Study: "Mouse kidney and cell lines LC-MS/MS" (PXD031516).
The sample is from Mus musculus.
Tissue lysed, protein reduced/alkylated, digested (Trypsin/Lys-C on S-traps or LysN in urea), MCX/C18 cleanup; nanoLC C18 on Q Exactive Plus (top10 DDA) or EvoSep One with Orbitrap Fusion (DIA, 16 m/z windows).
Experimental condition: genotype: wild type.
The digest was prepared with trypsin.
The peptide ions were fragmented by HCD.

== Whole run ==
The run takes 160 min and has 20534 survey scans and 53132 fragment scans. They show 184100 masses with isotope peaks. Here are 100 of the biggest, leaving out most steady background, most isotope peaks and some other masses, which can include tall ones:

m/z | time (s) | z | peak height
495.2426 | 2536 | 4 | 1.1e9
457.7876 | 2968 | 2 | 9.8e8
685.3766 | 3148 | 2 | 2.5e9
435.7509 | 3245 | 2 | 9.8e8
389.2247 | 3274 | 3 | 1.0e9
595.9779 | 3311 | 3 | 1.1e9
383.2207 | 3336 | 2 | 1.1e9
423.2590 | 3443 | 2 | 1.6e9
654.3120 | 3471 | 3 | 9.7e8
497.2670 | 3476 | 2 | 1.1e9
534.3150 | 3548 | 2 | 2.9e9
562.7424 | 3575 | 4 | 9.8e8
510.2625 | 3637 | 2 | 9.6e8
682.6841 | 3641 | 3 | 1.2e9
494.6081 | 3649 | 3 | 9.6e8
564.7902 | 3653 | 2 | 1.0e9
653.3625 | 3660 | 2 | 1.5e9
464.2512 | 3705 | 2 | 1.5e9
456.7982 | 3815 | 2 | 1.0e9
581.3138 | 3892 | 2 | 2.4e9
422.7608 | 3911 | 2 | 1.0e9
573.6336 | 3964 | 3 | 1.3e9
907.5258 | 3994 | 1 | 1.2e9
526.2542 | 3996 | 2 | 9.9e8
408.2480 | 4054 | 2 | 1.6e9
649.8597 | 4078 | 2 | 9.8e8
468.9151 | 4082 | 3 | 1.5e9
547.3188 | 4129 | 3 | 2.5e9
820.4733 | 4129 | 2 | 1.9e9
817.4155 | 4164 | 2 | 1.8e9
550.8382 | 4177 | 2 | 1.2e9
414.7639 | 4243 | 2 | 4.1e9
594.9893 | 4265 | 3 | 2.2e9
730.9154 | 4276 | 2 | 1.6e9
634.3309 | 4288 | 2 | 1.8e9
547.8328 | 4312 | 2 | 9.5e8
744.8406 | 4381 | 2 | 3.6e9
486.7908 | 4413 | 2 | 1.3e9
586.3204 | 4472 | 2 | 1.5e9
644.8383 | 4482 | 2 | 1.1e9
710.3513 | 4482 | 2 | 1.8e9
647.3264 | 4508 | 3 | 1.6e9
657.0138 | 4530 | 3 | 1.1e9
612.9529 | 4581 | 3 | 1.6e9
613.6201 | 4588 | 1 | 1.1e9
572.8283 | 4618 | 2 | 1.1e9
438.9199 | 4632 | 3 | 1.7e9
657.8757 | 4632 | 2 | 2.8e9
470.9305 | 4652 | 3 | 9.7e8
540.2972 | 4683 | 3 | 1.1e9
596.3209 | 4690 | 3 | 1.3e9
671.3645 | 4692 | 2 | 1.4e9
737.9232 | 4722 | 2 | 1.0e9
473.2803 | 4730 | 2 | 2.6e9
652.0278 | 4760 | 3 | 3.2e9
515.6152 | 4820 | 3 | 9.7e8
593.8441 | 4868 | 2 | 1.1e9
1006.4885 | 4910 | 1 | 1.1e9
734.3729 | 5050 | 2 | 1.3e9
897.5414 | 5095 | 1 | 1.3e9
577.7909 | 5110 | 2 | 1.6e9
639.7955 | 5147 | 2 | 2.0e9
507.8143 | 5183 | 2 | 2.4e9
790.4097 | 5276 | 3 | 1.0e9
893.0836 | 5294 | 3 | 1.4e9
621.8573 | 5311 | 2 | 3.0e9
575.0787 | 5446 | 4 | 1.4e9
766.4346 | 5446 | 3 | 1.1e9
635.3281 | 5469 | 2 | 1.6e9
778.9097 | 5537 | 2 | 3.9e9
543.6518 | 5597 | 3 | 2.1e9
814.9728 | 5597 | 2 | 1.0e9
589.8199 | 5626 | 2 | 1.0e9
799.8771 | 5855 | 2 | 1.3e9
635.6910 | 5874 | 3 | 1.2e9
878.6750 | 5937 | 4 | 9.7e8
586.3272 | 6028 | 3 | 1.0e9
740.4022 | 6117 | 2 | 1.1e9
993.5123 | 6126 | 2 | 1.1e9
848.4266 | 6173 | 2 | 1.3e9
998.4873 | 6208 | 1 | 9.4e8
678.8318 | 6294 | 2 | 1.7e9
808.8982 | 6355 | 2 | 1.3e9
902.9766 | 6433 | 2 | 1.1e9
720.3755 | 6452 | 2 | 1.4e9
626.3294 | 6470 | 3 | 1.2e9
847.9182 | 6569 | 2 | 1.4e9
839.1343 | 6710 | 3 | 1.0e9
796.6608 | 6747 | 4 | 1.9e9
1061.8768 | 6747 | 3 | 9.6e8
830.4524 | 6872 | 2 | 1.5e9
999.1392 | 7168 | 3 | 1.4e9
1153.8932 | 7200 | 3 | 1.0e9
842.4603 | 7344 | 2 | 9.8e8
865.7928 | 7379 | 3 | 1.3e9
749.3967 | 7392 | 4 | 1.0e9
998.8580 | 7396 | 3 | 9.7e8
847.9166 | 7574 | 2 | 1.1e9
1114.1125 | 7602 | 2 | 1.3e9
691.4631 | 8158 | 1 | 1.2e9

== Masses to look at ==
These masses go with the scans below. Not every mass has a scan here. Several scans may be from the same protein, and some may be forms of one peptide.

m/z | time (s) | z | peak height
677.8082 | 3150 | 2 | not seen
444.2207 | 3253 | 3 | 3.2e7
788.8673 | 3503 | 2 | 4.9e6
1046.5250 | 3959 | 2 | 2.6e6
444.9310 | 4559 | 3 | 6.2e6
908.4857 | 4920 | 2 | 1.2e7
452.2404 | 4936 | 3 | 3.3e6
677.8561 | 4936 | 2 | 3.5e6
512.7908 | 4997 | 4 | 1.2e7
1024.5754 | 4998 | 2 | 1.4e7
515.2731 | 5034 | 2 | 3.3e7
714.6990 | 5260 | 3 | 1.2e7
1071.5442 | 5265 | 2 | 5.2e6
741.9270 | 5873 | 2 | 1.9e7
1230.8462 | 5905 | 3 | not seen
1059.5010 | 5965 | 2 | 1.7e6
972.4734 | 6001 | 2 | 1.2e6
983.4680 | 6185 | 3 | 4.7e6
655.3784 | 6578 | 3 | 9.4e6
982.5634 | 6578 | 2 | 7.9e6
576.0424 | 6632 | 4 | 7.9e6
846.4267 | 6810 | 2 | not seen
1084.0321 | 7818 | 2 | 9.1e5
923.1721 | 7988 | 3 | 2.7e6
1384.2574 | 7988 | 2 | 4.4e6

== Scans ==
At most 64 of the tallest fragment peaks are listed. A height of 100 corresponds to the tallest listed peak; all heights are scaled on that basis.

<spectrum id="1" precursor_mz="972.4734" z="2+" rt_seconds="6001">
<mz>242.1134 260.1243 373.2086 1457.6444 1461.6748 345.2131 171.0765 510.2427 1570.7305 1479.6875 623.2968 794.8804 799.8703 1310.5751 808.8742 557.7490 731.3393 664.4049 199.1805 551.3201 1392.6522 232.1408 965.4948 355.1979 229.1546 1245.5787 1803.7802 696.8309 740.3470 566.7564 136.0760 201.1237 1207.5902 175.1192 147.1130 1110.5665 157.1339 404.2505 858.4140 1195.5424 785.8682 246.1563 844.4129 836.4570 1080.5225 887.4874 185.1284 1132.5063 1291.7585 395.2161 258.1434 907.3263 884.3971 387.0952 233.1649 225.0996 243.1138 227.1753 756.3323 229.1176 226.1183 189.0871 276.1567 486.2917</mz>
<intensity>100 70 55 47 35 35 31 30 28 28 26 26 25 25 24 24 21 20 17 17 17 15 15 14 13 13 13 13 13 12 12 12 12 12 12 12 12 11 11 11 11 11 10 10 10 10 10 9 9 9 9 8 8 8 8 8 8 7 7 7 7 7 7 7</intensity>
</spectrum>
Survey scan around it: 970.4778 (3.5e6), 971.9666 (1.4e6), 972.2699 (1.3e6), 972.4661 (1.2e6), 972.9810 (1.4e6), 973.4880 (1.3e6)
Candidate peptides:
- STAIIFDDDEGDLFKEK selected as M+1: very high, 99%
Source protein: WASH complex subunit 2 (Washc2, Q6PGL7)
Fragment matches:
mz,ion
147.1130,y1
157.1339,int(AI-CO)
171.0765,b2-H2O
185.1284,int(AI)
189.0871,b2
199.1805,int(II-CO)
201.1237,int(DL-CO)
227.1753,int(II)
229.1176,int(DL)
242.1134,b3-H2O
258.1434,y2-H2O
260.1243,b3
276.1567,y2
345.2131,a4
355.1979,b4-H2O
373.2086,b4
404.2505,y3
486.2917,b5
551.3201,y4
664.4049,y5
785.8682,y13++
836.4570,y7
965.4948,y8
1080.5225,y9
1195.5424,y10
1310.5751,y11
1457.6444,y12
1570.7305,y13

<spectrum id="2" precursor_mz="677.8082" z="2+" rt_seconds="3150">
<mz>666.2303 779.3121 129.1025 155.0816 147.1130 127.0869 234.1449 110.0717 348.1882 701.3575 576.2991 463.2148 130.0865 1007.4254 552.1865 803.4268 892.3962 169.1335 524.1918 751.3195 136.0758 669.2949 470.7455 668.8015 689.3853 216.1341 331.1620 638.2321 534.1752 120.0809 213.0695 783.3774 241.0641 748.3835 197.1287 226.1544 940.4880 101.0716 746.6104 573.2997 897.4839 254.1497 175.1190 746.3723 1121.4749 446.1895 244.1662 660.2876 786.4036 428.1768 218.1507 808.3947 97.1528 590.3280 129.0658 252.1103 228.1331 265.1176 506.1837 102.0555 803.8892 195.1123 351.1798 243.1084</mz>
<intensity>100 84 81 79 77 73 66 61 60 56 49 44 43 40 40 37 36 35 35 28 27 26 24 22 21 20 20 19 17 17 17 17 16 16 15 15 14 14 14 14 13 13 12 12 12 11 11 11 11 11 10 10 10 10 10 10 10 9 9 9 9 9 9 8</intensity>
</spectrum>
Candidate peptides:
- C(pyrocam)PSSHNILDNSK: moderate, 75%
- other: very low, 25%
Source protein: 7-methylguanosine phosphate-specific 5'-nucleotidase (Nt5c3b, Q3UFY7), if the peptide is right
Fragment matches:
mz,ion
110.0717,immonium H
129.1025,y1-H2O
130.0865,y1-NH3
147.1130,y1
213.0695,a2
216.1341,y2-H2O
228.1331,int(NI)
234.1449,y2
241.0641,b2
252.1103,int(HN)
331.1620,y3-NH3
348.1882,y3
446.1895,y4-NH3
463.2148,y4
470.7455,y8++
524.1918,a5
534.1752,b5-H2O
552.1865,b5
576.2991,y5
638.2321,a6
666.2303,b6
668.8015,prec-H2O++
669.2949,prec-NH3++
689.3853,y6
751.3195,a7
779.3121,b7
786.4036,y7-NH3
803.4268,y7
892.3962,b8
940.4880,y8
1007.4254,b9
1121.4749,b10

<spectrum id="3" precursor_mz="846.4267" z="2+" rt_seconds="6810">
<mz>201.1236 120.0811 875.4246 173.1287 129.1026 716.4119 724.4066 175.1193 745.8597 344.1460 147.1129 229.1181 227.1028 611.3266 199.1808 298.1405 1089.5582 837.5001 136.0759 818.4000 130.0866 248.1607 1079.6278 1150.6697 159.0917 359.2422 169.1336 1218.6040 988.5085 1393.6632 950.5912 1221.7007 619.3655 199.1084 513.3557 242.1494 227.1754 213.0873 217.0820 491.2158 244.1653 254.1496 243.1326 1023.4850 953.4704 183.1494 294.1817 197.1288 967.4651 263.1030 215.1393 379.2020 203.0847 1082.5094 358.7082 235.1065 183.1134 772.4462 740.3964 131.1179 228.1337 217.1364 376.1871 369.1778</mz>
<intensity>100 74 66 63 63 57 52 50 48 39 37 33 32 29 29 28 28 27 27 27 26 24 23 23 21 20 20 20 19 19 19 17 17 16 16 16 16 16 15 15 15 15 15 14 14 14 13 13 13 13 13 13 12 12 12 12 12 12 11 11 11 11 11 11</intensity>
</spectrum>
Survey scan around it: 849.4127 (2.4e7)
Candidate peptides:
- DEPEAAELILHDALR: high, 90%
Source protein: Tetratricopeptide repeat protein 19, mitochondrial (Ttc19, Q8CC21)
Fragment matches:
mz,ion
175.1193,y1
217.0820,a2
359.2422,y3
611.3266,y5
724.4066,y6
837.5001,y7
950.5912,y8
1079.6278,y9
1150.6697,y10
1218.6040,b11
1221.7007,y11

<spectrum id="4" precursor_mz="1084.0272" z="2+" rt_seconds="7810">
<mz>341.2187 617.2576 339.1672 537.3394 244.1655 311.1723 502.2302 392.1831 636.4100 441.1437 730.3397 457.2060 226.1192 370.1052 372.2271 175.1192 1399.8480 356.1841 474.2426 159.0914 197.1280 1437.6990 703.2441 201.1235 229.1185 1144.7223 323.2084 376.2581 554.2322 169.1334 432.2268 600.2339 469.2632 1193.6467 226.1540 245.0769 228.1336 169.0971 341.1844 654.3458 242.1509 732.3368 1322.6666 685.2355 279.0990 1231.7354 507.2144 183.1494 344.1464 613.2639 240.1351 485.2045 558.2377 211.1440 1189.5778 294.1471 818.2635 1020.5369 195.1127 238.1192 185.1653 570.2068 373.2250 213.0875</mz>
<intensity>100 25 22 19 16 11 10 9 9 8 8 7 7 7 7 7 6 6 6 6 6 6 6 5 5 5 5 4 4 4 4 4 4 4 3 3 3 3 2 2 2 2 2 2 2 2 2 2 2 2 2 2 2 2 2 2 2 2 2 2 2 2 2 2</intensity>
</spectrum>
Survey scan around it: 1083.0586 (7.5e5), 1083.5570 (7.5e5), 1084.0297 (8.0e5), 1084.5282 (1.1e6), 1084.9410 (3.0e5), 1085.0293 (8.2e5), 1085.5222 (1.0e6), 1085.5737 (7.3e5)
Candidate peptides:
- (pyro)-QNLYDLDEDDDIVVPVPPK: very high, 99%
Source protein: Polymerase delta-interacting protein 3 (Poldip3, Q8BG81)
Fragment matches:
mz,ion
169.1334,int(VP-CO)
195.1127,int(PP)
197.1280,int(VP)
201.1235,int(DL-CO)
226.1540,y2-H2O
228.1336,int(NL)
229.1185,int(DL)
244.1655,y2
245.0769,int(DE)
279.0990,int(YD)
311.1723,a3
323.2084,y3-H2O
339.1672,b3
341.2187,y3
344.1464,int(DLD)
392.1831,int(LYD)
485.2045,b4-NH3
502.2302,b4
537.3394,y5
600.2339,b5-NH3
617.2576,b5
636.4100,y6
730.3397,b6
1193.6467,y11
1437.6990,y13

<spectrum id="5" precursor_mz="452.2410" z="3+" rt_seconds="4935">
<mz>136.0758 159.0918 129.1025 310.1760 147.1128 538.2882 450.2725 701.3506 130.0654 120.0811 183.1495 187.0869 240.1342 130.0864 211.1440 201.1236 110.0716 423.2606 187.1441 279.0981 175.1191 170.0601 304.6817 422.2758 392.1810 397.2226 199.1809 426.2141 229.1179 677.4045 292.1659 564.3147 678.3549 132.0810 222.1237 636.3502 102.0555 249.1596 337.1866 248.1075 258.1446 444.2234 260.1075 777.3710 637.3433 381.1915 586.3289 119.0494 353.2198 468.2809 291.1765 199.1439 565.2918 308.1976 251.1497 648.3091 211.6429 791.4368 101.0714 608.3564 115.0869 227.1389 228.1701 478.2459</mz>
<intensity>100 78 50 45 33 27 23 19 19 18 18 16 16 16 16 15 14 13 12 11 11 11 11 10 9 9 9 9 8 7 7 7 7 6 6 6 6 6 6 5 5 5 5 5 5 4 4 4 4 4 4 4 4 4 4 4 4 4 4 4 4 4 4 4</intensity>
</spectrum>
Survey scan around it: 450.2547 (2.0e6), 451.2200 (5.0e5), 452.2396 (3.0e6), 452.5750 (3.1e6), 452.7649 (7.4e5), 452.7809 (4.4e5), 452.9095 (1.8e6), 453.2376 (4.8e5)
Candidate peptides:
- EKPLWYDIYK: very high, 99%
Source protein: Small ribosomal subunit protein mS23 (Mrps23, Q8VE22)
Fragment matches:
mz,ion
102.0555,a1
129.1025,y1-H2O
130.0864,y1-NH3
136.0758,immonium Y
147.1128,y1
159.0918,immonium W
183.1495,int(PL-CO)
201.1236,int(DI-CO)
211.1440,int(PL)
229.1179,int(DI)
240.1342,b2-H2O
258.1446,b2
279.0981,int(YD)
292.1659,y2-H2O
310.1760,y2
337.1866,b3-H2O
392.1810,int(YDI)
397.2226,int(PLW)
423.2606,y3
444.2234,y6++
450.2725,b4-H2O
468.2809,b4
538.2882,y4
636.3502,b5-H2O
701.3506,y5

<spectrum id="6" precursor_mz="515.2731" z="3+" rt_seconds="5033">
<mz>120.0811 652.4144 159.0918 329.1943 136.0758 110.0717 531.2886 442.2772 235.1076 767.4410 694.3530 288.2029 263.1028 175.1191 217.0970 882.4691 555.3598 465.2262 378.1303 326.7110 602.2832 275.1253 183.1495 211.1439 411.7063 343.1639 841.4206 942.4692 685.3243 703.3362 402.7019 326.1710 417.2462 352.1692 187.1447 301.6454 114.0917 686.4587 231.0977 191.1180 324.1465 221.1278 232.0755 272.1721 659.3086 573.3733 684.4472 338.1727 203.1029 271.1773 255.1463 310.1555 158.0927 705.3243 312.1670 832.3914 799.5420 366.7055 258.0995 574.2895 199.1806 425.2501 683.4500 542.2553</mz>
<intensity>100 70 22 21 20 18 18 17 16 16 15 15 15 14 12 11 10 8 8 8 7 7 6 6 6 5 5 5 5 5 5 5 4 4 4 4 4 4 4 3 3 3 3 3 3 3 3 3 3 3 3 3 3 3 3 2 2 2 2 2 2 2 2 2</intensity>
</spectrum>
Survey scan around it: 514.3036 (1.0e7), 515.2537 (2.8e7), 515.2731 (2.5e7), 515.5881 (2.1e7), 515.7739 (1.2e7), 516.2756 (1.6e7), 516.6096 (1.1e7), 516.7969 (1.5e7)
Candidate peptides:
- LLPERTGDAGTGAER selected as M+1: low, 40%
- other: low, 60%
Source protein: Tetratricopeptide repeat protein 19, mitochondrial (Ttc19, Q8CC21), if the peptide is right
Fragment matches:
mz,ion
158.0927,y1-NH3
175.1191,y1
199.1806,a2
767.4410,b7
882.4691,b8

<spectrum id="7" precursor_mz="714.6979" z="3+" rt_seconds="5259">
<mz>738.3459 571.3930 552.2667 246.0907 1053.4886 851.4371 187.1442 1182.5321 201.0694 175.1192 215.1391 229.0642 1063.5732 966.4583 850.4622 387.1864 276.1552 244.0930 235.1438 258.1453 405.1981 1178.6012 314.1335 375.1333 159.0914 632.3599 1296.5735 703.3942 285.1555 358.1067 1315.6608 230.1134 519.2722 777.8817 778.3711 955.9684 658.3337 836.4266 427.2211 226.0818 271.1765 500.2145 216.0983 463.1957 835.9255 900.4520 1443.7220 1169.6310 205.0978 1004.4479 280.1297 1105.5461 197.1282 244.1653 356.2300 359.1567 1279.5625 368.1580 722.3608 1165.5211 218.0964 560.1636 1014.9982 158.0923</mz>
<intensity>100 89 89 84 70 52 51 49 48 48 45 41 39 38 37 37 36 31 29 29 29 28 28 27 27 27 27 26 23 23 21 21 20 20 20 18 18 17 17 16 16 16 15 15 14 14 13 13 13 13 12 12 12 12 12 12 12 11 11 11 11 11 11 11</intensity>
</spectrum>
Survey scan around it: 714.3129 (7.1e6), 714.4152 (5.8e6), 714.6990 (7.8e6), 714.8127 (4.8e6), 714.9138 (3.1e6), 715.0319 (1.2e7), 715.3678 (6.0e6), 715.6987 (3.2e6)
Candidate peptides:
- ITQEVQGAHDGGVFALC(cam)ALR: very high, 99%
Source protein: Echinoderm microtubule-associated protein-like 2 (Eml2, Q7TNG5)
Fragment matches:
mz,ion
158.0923,y1-NH3
175.1192,y1
187.1442,a2
197.1282,b2-H2O
215.1391,b2
271.1765,y2-NH3
285.1555,int(VQG)
359.1567,int(TQE)
519.2722,y4
632.3599,y5
658.3337,y12++
703.3942,y6
722.3608,y14++
777.8817,y15-NH3++
835.9255,y16++
836.4266,y16++ isotope
850.4622,y7
900.4520,y17++
955.9684,y18-NH3++
1014.9982,y19++
1063.5732,y10
1178.6012,y11
1315.6608,y12
1443.7220,y14

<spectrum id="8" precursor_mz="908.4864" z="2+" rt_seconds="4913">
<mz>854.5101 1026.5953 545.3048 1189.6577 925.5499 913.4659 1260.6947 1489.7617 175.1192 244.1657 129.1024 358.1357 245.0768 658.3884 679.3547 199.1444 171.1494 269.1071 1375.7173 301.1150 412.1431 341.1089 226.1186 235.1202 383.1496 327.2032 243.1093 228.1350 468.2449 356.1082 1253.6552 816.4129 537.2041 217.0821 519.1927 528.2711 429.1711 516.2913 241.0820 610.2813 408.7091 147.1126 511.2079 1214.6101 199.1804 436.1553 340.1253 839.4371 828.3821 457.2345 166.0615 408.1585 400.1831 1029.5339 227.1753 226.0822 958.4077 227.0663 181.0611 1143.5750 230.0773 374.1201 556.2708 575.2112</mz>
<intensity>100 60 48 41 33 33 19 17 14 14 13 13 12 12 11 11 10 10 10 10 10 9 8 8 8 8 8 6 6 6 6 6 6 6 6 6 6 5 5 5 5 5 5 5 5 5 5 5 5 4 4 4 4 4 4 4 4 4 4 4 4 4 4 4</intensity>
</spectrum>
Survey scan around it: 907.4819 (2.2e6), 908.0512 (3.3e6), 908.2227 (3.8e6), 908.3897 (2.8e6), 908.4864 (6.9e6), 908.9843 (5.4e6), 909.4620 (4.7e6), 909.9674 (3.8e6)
Candidate peptides:
- VVQNDAYTAPVLPSSVR: very high, 99%
Source protein: Polymerase delta-interacting protein 3 (Poldip3, Q8BG81)
Fragment matches:
mz,ion
171.1494,a2
175.1192,y1
199.1444,b2
228.1350,int(VQ)
230.0773,int(ND)
243.1093,int(QN)
301.1150,int(NDA)
327.2032,b3
358.1357,int(QND)
429.1711,int(QNDA)
545.3048,y5
556.2708,b5
610.2813,b6-NH3
658.3884,y6
679.3547,y13-H2O++
854.5101,y8
925.5499,y9
1026.5953,y10
1189.6577,y11
1253.6552,b12-H2O
1260.6947,y12
1375.7173,y13
1489.7617,y14

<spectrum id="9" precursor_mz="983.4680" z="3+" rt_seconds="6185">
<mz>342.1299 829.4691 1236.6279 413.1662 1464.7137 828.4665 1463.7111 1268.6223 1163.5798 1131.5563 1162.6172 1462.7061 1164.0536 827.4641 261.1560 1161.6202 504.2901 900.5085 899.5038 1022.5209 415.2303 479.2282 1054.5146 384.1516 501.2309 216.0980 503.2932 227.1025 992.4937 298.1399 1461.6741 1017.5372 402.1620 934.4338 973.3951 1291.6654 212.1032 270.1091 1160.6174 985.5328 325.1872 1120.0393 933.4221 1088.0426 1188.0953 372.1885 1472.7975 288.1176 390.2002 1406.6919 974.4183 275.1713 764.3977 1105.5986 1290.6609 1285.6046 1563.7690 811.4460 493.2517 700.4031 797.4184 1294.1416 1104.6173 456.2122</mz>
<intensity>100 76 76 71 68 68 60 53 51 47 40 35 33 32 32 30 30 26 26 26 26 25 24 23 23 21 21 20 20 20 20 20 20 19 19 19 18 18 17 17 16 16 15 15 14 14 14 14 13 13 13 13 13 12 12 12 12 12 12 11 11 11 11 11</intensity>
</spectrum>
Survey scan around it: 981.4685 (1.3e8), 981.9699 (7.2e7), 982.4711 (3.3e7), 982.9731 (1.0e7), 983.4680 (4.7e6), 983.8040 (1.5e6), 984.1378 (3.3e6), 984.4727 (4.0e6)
Candidate peptides:
- APEDPLSMSC(cam)TRPPSAPNYLTAIGM(ox)GAK: high, 90%
Source protein: Ephrin type-A receptor 2 (Epha2, Q03145)
Fragment matches:
mz,ion
275.1713,y3
298.1399,b3
413.1662,b4
415.2303,y5-CH4SO
479.2282,y5
700.4031,y8-CH4SO
764.3977,y8
1022.5209,y20-CH4SO++
1054.5146,y20++
1088.0426,y21-CH4SO++
1120.0393,y21++
1236.6279,y24-CH4SO++
1268.6223,y24++

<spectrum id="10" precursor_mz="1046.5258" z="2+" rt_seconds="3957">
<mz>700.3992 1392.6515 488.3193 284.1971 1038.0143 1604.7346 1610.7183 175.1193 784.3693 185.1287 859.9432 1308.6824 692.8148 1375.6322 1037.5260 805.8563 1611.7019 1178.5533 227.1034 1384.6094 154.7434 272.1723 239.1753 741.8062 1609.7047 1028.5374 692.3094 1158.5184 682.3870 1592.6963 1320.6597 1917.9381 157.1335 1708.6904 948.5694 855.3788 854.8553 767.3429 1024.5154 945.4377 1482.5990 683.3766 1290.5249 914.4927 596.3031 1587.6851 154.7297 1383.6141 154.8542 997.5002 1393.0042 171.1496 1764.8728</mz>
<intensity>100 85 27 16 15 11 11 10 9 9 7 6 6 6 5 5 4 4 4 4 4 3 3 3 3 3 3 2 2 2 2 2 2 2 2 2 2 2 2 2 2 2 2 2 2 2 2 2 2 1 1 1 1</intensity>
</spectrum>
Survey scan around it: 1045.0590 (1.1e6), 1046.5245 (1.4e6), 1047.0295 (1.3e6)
Candidate peptides:
- RGNPASSNPPAEVDPDTVLR: high, 90%
Source protein: Polymerase delta-interacting protein 3 (Poldip3, Q8BG81)
Fragment matches:
mz,ion
175.1193,y1
488.3193,y4
682.3870,y6-H2O
683.3766,y6-NH3
700.3992,y6
767.3429,b8-NH3
784.3693,b8
914.4927,y8
1037.5260,prec-H2O++
1038.0143,prec-NH3++
1178.5533,b12
1308.6824,y12
1375.6322,b14-NH3
1392.6515,b14
1604.7346,b16
1764.8728,y17
1917.9381,b19

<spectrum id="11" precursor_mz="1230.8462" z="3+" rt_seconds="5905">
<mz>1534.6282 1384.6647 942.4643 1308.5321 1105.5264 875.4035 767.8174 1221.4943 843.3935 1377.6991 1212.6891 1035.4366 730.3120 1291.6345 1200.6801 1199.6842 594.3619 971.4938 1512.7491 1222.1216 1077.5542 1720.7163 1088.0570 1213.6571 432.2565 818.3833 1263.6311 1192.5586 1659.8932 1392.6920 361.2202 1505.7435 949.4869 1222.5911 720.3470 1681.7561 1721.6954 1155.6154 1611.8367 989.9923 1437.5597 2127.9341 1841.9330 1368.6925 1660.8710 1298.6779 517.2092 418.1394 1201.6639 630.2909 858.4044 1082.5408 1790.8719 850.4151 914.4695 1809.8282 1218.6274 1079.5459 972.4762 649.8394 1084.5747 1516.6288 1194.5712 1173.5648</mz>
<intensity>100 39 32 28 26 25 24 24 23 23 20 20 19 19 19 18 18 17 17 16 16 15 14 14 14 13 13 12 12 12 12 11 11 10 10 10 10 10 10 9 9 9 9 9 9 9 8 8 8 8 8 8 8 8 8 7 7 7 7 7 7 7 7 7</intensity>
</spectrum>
Candidate peptides:
- DTGGRQDIVYSVTC(cam)EQC(cam)WPESGEC(cam)GPC(cam)EASVR selected as M+1: moderate, 65%
- DTGGRQDIVYSVTC(cam)EQ(deam)C(cam)WPESGEC(cam)GPC(cam)EASVR: very low, 30%
The 1 Da shift has two readings: isotope or deamidation.
Source protein: Ephrin type-A receptor 2 (Epha2, Q03145)
Fragment matches (best match):
mz,ion
361.2202,y3
418.1394,int(C(cam)EQ)
432.2565,y4
730.3120,b7
767.8174,y14++
818.3833,y7
843.3935,b8
875.4035,y8
914.4695,a9
942.4643,b9
1035.4366,y9
1105.5264,b10
1192.5586,b11
1221.4943,y11
1263.6311,a12
1291.6345,b12
1308.5321,y12
1516.6288,y14-H2O
1534.6282,y14
1681.7561,b15
1720.7163,y15

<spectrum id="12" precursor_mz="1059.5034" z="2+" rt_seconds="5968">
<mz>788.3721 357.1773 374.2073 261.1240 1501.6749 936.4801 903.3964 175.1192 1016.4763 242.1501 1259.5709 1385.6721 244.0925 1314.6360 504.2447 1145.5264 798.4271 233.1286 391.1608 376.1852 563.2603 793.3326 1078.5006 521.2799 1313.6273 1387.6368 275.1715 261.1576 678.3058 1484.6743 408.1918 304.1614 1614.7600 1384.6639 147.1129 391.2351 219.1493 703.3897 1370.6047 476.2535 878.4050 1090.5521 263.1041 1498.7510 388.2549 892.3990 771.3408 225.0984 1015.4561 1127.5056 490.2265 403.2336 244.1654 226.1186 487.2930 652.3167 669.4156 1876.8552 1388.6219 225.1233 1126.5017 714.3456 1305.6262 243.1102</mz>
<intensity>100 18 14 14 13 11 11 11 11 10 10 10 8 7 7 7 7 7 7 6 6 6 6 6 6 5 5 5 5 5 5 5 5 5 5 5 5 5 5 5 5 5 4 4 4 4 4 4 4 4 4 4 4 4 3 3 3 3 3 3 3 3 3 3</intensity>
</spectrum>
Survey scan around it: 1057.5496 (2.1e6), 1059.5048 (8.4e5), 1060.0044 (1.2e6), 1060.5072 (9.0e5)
Candidate peptides:
- IQDFLNQNELDPQC(cam)VER: very high, 99%
Source protein: ATP-binding cassette sub-family C member 3 (Abcc3, B2RX12)
Fragment matches:
mz,ion
175.1192,y1
225.1233,b2-NH3
226.1186,int(PQ)
242.1501,b2
243.1102,int(NQ)
244.0925,int(QD)
261.1576,int(FL)
263.1041,int(DF)
304.1614,y2
357.1773,b3
376.1852,int(DFL)
391.1608,int(QDF)
403.2336,y3
476.2535,a4
490.2265,int(DFLN)
504.2447,b4
563.2603,y4
714.3456,b6-NH3
771.3408,y6-NH3
788.3721,y6
903.3964,y7
1016.4763,y8
1127.5056,y9-H2O
1145.5264,y9
1259.5709,y10
1370.6047,y11-NH3
1387.6368,y11
1501.6749,y12
1614.7600,y13
1876.8552,y15

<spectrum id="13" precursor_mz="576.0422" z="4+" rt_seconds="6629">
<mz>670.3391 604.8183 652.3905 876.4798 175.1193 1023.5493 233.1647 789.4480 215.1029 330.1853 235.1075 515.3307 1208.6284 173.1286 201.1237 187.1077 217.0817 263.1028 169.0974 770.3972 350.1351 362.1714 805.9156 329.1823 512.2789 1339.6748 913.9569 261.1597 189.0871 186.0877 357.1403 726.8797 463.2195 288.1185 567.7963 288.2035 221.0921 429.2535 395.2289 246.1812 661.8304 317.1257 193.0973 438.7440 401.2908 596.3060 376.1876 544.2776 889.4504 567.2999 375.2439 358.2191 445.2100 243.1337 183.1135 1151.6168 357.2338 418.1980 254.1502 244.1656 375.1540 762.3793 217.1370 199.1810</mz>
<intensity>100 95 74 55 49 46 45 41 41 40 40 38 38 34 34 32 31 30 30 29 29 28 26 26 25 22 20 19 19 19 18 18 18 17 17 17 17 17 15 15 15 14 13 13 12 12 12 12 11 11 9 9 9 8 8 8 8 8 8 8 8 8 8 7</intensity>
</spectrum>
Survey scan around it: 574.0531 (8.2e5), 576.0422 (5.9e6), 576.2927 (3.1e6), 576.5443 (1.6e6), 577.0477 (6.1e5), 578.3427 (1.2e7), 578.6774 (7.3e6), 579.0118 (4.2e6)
Candidate peptides:
- VDFLSEASIMGQFSHHNIIR: very high, 99%
Source protein: Ephrin type-A receptor 2 (Epha2, Q03145)
Fragment matches:
mz,ion
173.1286,int(LS-CO)
175.1193,y1
183.1135,int(LS-H2O)
186.0877,int(GQ)
187.1077,a2
189.0871,int(SE-CO)
201.1237,int(LS)
215.1029,b2
217.0817,int(SE)
233.1647,int(FL-CO)
235.1075,int(FS)
261.1597,int(FL)
263.1028,int(DF)
288.1185,int(SEA)
288.2035,y2
317.1257,int(MGQ)
362.1714,b3
375.1540,int(SEAS)
376.1876,int(DFL)
395.2289,y6++
401.2908,y3
438.7440,y7++
463.2195,int(DFLS)
512.2789,y8++
515.3307,y4
544.2776,b5-H2O
567.2999,y9-H2O++
567.7963,y9-NH3++
596.3060,y10-NH3++
604.8183,y10++
652.3905,y5
661.8304,y11-NH3++
670.3391,y11++
726.8797,y12++
770.3972,y13++
789.4480,y6
805.9156,y14++
876.4798,y7
913.9569,y16++
1023.5493,y8
1151.6168,y9
1208.6284,y10
1339.6748,y11

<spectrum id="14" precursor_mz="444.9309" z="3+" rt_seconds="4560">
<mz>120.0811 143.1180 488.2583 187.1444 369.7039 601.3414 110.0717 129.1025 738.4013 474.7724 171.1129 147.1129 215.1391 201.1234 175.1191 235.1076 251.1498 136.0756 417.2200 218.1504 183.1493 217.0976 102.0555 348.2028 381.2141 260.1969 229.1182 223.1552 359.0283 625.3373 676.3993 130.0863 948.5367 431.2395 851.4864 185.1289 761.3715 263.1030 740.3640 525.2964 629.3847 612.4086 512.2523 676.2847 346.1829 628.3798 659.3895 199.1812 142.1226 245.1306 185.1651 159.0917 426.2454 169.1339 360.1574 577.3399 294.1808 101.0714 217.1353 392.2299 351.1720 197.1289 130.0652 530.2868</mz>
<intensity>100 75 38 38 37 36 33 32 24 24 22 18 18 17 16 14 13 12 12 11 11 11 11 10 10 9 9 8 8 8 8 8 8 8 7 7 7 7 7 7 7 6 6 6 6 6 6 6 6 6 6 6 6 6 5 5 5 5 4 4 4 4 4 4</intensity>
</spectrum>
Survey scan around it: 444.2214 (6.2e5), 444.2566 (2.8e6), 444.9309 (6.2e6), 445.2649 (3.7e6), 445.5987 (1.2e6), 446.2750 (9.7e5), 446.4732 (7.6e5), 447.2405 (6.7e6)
Candidate peptides:
- GLLTPLHLAAGNR: very high, 99%
Source protein: Ankyrin repeat domain-containing protein 49 (Ankrd49, Q8VE42)
Fragment matches:
mz,ion
110.0717,immonium H
143.1180,a2
171.1129,b2
175.1191,y1
185.1289,int(LA)
187.1444,int(LT-CO)
197.1289,int(LT-H2O)
215.1391,int(LT)
223.1552,int(LH-CO)
251.1498,int(LH)
346.1829,y3
348.2028,int(PLH)
369.7039,y7++
417.2200,y4
426.2454,y8++
474.7724,y9++
488.2583,y5
525.2964,y10++
601.3414,y6
738.4013,y7
851.4864,y8
948.5367,y9

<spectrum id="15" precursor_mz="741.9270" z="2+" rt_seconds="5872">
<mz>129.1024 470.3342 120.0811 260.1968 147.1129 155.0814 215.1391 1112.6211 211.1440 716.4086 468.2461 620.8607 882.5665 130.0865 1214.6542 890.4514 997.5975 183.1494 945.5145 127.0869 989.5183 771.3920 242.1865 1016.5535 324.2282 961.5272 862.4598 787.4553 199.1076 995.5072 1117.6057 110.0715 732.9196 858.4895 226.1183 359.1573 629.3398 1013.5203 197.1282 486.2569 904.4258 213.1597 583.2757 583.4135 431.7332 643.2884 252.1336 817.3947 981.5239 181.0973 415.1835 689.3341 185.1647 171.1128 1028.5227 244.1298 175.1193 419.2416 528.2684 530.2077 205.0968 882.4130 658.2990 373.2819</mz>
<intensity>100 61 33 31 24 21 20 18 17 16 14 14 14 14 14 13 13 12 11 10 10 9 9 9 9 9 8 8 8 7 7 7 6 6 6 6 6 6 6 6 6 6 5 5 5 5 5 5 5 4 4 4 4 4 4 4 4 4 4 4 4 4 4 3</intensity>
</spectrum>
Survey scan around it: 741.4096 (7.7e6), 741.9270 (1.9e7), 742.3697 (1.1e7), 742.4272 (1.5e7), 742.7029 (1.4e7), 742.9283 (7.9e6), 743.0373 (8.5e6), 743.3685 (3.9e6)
Candidate peptides: unknown

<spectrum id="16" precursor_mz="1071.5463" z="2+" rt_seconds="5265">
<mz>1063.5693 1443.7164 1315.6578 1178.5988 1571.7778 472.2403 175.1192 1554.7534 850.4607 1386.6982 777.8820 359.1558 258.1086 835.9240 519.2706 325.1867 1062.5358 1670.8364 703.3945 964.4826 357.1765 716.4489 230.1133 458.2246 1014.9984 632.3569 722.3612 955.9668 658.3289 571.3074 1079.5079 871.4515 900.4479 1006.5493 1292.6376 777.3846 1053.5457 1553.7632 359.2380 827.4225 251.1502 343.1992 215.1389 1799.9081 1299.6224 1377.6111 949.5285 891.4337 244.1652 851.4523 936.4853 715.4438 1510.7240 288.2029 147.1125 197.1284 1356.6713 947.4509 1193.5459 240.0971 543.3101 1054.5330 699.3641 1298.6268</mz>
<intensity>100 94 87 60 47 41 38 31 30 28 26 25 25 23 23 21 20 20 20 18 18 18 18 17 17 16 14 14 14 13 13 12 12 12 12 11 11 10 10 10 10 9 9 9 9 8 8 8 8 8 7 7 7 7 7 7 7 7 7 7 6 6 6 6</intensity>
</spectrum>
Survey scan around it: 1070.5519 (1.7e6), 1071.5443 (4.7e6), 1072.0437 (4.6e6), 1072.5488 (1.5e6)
The same neutral mass as scan 7, in a different charge state and at about the same time. Shared peaks include scan 7's y11, y12, y12++, y14, y14++, y16++, y17++ and y19++.
Candidate peptides:
- ITQEVQGAHDGGVFALC(cam)ALR: very high, 99%
Source protein: Echinoderm microtubule-associated protein-like 2 (Eml2, Q7TNG5)
Fragment matches:
mz,ion
175.1192,y1
197.1284,b2-H2O
215.1389,b2
230.1133,int(TQ)
240.0971,int(QE-H2O)
258.1086,int(QE)
288.2029,y2
325.1867,b3-H2O
343.1992,b3
357.1765,int(QEV)
359.1558,int(TQE)
359.2380,y3
458.2246,int(TQEV)
472.2403,b4
519.2706,y4
543.3101,a5
571.3074,b5
632.3569,y5
658.3289,y12++
699.3641,b6
703.3945,y6
722.3612,y14++
777.3846,y15-H2O++
777.8820,y15-NH3++
827.4225,b8
835.9240,y16++
850.4607,y7
891.4337,y17-H2O++
900.4479,y17++
936.4853,a9
947.4509,b9-NH3
949.5285,y8
955.9668,y18-NH3++
964.4826,b9
1006.5493,y9
1014.9984,y19++
1062.5358,prec-H2O++
1063.5693,y10
1079.5079,b10
1178.5988,y11
1193.5459,b12
1298.6268,y12-NH3
1299.6224,y12-NH3 isotope
1315.6578,y12
1386.6982,y13
1443.7164,y14
1510.7240,b15
1553.7632,y15-H2O
1554.7534,y15-NH3
1571.7778,y15
1670.8364,y16

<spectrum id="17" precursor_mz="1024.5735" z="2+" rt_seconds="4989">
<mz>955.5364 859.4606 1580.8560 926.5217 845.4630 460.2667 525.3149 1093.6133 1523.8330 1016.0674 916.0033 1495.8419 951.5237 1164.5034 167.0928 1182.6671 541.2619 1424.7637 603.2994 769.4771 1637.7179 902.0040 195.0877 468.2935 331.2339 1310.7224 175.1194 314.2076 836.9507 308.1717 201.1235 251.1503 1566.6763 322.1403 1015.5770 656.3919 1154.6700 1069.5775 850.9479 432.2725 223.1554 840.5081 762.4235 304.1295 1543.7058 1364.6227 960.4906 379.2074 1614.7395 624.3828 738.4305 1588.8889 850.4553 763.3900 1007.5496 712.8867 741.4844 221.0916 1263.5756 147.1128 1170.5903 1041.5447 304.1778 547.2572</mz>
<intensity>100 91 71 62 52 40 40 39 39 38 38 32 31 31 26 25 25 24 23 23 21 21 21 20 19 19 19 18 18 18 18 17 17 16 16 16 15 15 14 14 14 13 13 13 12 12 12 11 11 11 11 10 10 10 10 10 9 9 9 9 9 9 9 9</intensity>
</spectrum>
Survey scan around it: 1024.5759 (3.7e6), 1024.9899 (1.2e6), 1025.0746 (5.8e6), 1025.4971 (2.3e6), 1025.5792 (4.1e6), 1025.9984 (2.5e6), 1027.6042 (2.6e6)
Candidate peptides:
- RFGVPVIADGGIQNVGHIAK: very high, 99%
Source protein: Inosine-5'-monophosphate dehydrogenase 2 (Impdh2, P24547)
Fragment matches:
mz,ion
147.1128,y1
167.0928,int(GH-CO)
195.0877,int(GH)
201.1235,y2-NH3
223.1554,int(HI-CO)
251.1503,int(HI)
304.1778,b2
308.1717,int(GHI)
314.2076,y3-NH3
331.2339,y3
379.2074,int(GHIA)
432.2725,a4
460.2667,b4
468.2935,y4
525.3149,y5
624.3828,y6
656.3919,b6
712.8867,b14++
738.4305,y7
762.4235,b15++
769.4771,b7
840.5081,b8
850.4553,b17-H2O++
850.9479,b17-NH3++
859.4606,b17++
916.0033,b18++
951.5237,b19++
955.5364,b9
1015.5770,prec-H2O++
1016.0674,prec-NH3++
1069.5775,b11
1093.6133,y11
1154.6700,a12
1182.6671,b12
1310.7224,b13
1424.7637,b14
1495.8419,a15
1523.8330,b15
1580.8560,b16
1588.8889,y16

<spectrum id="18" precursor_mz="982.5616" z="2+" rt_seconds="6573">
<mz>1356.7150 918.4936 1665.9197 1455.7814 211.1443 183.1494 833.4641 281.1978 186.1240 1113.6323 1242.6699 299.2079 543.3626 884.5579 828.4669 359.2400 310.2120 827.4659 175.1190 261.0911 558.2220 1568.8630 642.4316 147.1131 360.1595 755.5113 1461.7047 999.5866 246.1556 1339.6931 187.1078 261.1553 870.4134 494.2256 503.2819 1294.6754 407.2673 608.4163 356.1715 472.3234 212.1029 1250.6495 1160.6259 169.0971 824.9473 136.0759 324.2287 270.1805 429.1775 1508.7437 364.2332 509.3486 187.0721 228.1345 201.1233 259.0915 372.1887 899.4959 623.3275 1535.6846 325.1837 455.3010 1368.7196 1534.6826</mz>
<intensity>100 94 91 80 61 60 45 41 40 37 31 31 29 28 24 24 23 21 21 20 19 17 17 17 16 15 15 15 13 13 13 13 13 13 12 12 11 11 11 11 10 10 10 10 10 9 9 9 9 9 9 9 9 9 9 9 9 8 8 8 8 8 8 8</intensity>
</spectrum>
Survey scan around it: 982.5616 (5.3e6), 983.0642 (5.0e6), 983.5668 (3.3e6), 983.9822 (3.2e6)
Candidate peptides:
- GKLPIVNENDELVAIIAR: very high, 99%
Source protein: Inosine-5'-monophosphate dehydrogenase 2 (Impdh2, P24547)
Fragment matches:
mz,ion
169.0971,b2-NH3
175.1190,y1
183.1494,int(LP-CO)
186.1240,b2
211.1443,int(LP)
246.1556,y2
281.1978,b3-H2O
299.2079,b3
310.2120,int(PIV)
324.2287,int(LPI)
359.2400,y3
455.3010,y4-NH3
472.3234,y4
509.3486,b5
543.3626,y5
608.4163,b6
642.4316,y6
755.5113,y7
824.9473,y15-NH3++
833.4641,y15++
884.5579,y8
999.5866,y9
1113.6323,y10
1242.6699,y11
1339.6931,y12-NH3
1356.7150,y12
1455.7814,y13
1568.8630,y14
1665.9197,y15

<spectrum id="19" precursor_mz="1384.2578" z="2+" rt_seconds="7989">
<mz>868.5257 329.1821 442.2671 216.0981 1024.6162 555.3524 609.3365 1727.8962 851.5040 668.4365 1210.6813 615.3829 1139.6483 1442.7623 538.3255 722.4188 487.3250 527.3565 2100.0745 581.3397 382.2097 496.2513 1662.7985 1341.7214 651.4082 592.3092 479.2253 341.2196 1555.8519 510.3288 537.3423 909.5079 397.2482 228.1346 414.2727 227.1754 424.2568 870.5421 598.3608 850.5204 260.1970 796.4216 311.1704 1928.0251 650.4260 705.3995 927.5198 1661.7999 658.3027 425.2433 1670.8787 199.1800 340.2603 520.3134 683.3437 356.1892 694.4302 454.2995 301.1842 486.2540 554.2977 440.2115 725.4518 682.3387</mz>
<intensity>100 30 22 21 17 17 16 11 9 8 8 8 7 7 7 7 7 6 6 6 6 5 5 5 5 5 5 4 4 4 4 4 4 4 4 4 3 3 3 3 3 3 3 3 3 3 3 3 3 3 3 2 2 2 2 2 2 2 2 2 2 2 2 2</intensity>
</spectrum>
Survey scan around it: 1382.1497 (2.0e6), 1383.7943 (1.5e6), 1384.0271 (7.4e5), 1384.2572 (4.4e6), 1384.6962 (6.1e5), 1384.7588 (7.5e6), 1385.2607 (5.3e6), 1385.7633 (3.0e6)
Candidate peptides:
- TNIILLGDSIGDLTMADGVPGVQNILK: very high, 99%
Source protein: 7-methylguanosine phosphate-specific 5'-nucleotidase (Nt5c3b, Q3UFY7)
Fragment matches:
mz,ion
199.1800,int(II-CO)
216.0981,b2
227.1754,int(II)
228.1346,int(NI)
260.1970,y2
301.1842,a3
311.1704,b3-H2O
329.1821,b3
340.2603,int(IIL)
341.2196,int(NII)
382.2097,int(PGVQ)
414.2727,a4
424.2568,b4-H2O
425.2433,b4-NH3
442.2671,b4
454.2995,int(NIIL)
487.3250,y4
496.2513,int(PGVQN)
527.3565,a5
537.3423,b5-H2O
538.3255,b5-NH3
555.3524,b5
598.3608,y5-NH3
609.3365,int(PGVQNI)
615.3829,y5
650.4260,b6-H2O
651.4082,b6-NH3
668.4365,b6
725.4518,b7
851.5040,y8-NH3
868.5257,y8
909.5079,b9-H2O
927.5198,b9
1024.6162,y10
1139.6483,y11
1210.6813,y12
1341.7214,y13
1442.7623,y14
1555.8519,y15
1670.8787,y16
1727.8962,y17
1928.0251,y19
2100.0745,y21

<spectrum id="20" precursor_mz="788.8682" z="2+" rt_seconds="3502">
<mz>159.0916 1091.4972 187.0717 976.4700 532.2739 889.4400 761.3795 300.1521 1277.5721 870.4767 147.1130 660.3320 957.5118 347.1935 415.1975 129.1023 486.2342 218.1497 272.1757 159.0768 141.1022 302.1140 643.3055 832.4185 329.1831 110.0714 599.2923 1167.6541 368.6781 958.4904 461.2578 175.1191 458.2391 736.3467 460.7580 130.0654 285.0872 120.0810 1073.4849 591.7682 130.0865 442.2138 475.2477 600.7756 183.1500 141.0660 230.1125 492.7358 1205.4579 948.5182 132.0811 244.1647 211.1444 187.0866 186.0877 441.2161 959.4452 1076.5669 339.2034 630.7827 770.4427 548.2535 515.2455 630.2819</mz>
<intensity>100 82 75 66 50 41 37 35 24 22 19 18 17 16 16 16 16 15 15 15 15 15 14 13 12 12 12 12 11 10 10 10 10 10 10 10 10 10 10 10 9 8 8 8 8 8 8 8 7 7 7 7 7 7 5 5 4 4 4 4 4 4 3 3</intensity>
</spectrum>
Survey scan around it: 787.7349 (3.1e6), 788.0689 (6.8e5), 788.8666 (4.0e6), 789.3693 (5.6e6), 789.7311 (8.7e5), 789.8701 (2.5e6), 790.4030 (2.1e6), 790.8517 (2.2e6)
Candidate peptides:
- GELWDSGATQGQEAK: very high, 99%
Source protein: WASH complex subunit 2 (Washc2, Q6PGL7)
Fragment matches:
mz,ion
129.1023,y1-H2O
130.0865,y1-NH3
147.1130,y1
159.0768,a2
159.0916,immonium W
186.0877,int(QG)
187.0717,b2
218.1497,y2
230.1125,int(TQ)
300.1521,b3
302.1140,int(WD)
329.1831,y3-H2O
347.1935,y3
415.1975,int(LWD)
458.2391,a4
475.2477,y4
486.2342,b4
515.2455,y5-NH3
532.2739,y5
630.2819,y12-H2O++
630.7827,y12-NH3++
643.3055,y6-NH3
660.3320,y6
761.3795,y7
832.4185,y8
889.4400,y9
959.4452,y10-NH3
976.4700,y10
1073.4849,y11-H2O
1091.4972,y11
1277.5721,y12

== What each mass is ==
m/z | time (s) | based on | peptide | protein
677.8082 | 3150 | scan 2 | C(pyrocam)PSSHNILDNSK (uncertain) | Nt5c3b, if the peptide is right
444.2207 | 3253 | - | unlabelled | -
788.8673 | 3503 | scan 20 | GELWDSGATQGQEAK | Washc2
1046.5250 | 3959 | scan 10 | RGNPASSNPPAEVDPDTVLR | Poldip3
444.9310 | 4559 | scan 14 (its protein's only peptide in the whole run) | GLLTPLHLAAGNR | Ankrd49 (rests on one peptide)
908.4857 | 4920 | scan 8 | VVQNDAYTAPVLPSSVR | Poldip3
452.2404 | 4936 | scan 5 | EKPLWYDIYK | Mrps23
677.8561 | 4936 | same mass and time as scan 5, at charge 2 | EKPLWYDIYK | Mrps23
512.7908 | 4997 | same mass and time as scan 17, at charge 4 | RFGVPVIADGGIQNVGHIAK | Impdh2
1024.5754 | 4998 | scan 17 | RFGVPVIADGGIQNVGHIAK | Impdh2
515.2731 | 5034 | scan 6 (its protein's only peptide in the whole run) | LLPERTGDAGTGAER selected as M+1 (only a guess) | Ttc19, if the peptide is right (rests on one peptide)
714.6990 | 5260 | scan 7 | ITQEVQGAHDGGVFALC(cam)ALR | Eml2
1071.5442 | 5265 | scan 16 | ITQEVQGAHDGGVFALC(cam)ALR | Eml2
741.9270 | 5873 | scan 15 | unlabelled | -
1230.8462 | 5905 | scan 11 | DTGGRQDIVYSVTC(cam)EQC(cam)WPESGEC(cam)GPC(cam)EASVR selected as M+1 (uncertain) | Epha2
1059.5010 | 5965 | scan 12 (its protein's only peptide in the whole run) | IQDFLNQNELDPQC(cam)VER | Abcc3 (rests on one peptide)
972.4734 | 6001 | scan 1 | STAIIFDDDEGDLFKEK selected as M+1 | Washc2
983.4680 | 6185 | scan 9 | APEDPLSMSC(cam)TRPPSAPNYLTAIGM(ox)GAK | Epha2
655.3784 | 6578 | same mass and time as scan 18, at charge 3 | GKLPIVNENDELVAIIAR | Impdh2
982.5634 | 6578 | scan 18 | GKLPIVNENDELVAIIAR | Impdh2
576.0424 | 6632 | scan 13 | VDFLSEASIMGQFSHHNIIR | Epha2
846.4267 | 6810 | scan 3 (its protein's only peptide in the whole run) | DEPEAAELILHDALR | Ttc19 (rests on one peptide)
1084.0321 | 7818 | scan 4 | (pyro)-QNLYDLDEDDDIVVPVPPK | Poldip3
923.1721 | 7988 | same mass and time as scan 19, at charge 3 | TNIILLGDSIGDLTMADGVPGVQNILK | Nt5c3b
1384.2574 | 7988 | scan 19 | TNIILLGDSIGDLTMADGVPGVQNILK | Nt5c3b

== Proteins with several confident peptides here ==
- Scans 1 and 20: 2 peptides of WASH complex subunit 2 (Washc2, Q6PGL7). These scans cover residues 472-488 and 637-651 of its 1334 residues.
- Scans 4, 8 and 10: 3 peptides of Polymerase delta-interacting protein 3 (Poldip3, Q8BG81). These scans cover residues 179-197, 230-246 and 380-399 of its 420 residues.
- Scans 9, 11 and 13: 3 peptides of Ephrin type-A receptor 2 (Epha2, Q03145). These scans cover residues 317-344, 354-385 and 659-678 of its 977 residues.
- Scans 17 and 18: 2 peptides of Inosine-5'-monophosphate dehydrogenase 2 (Impdh2, P24547). These scans cover residues 207-224 and 356-375 of its 514 residues.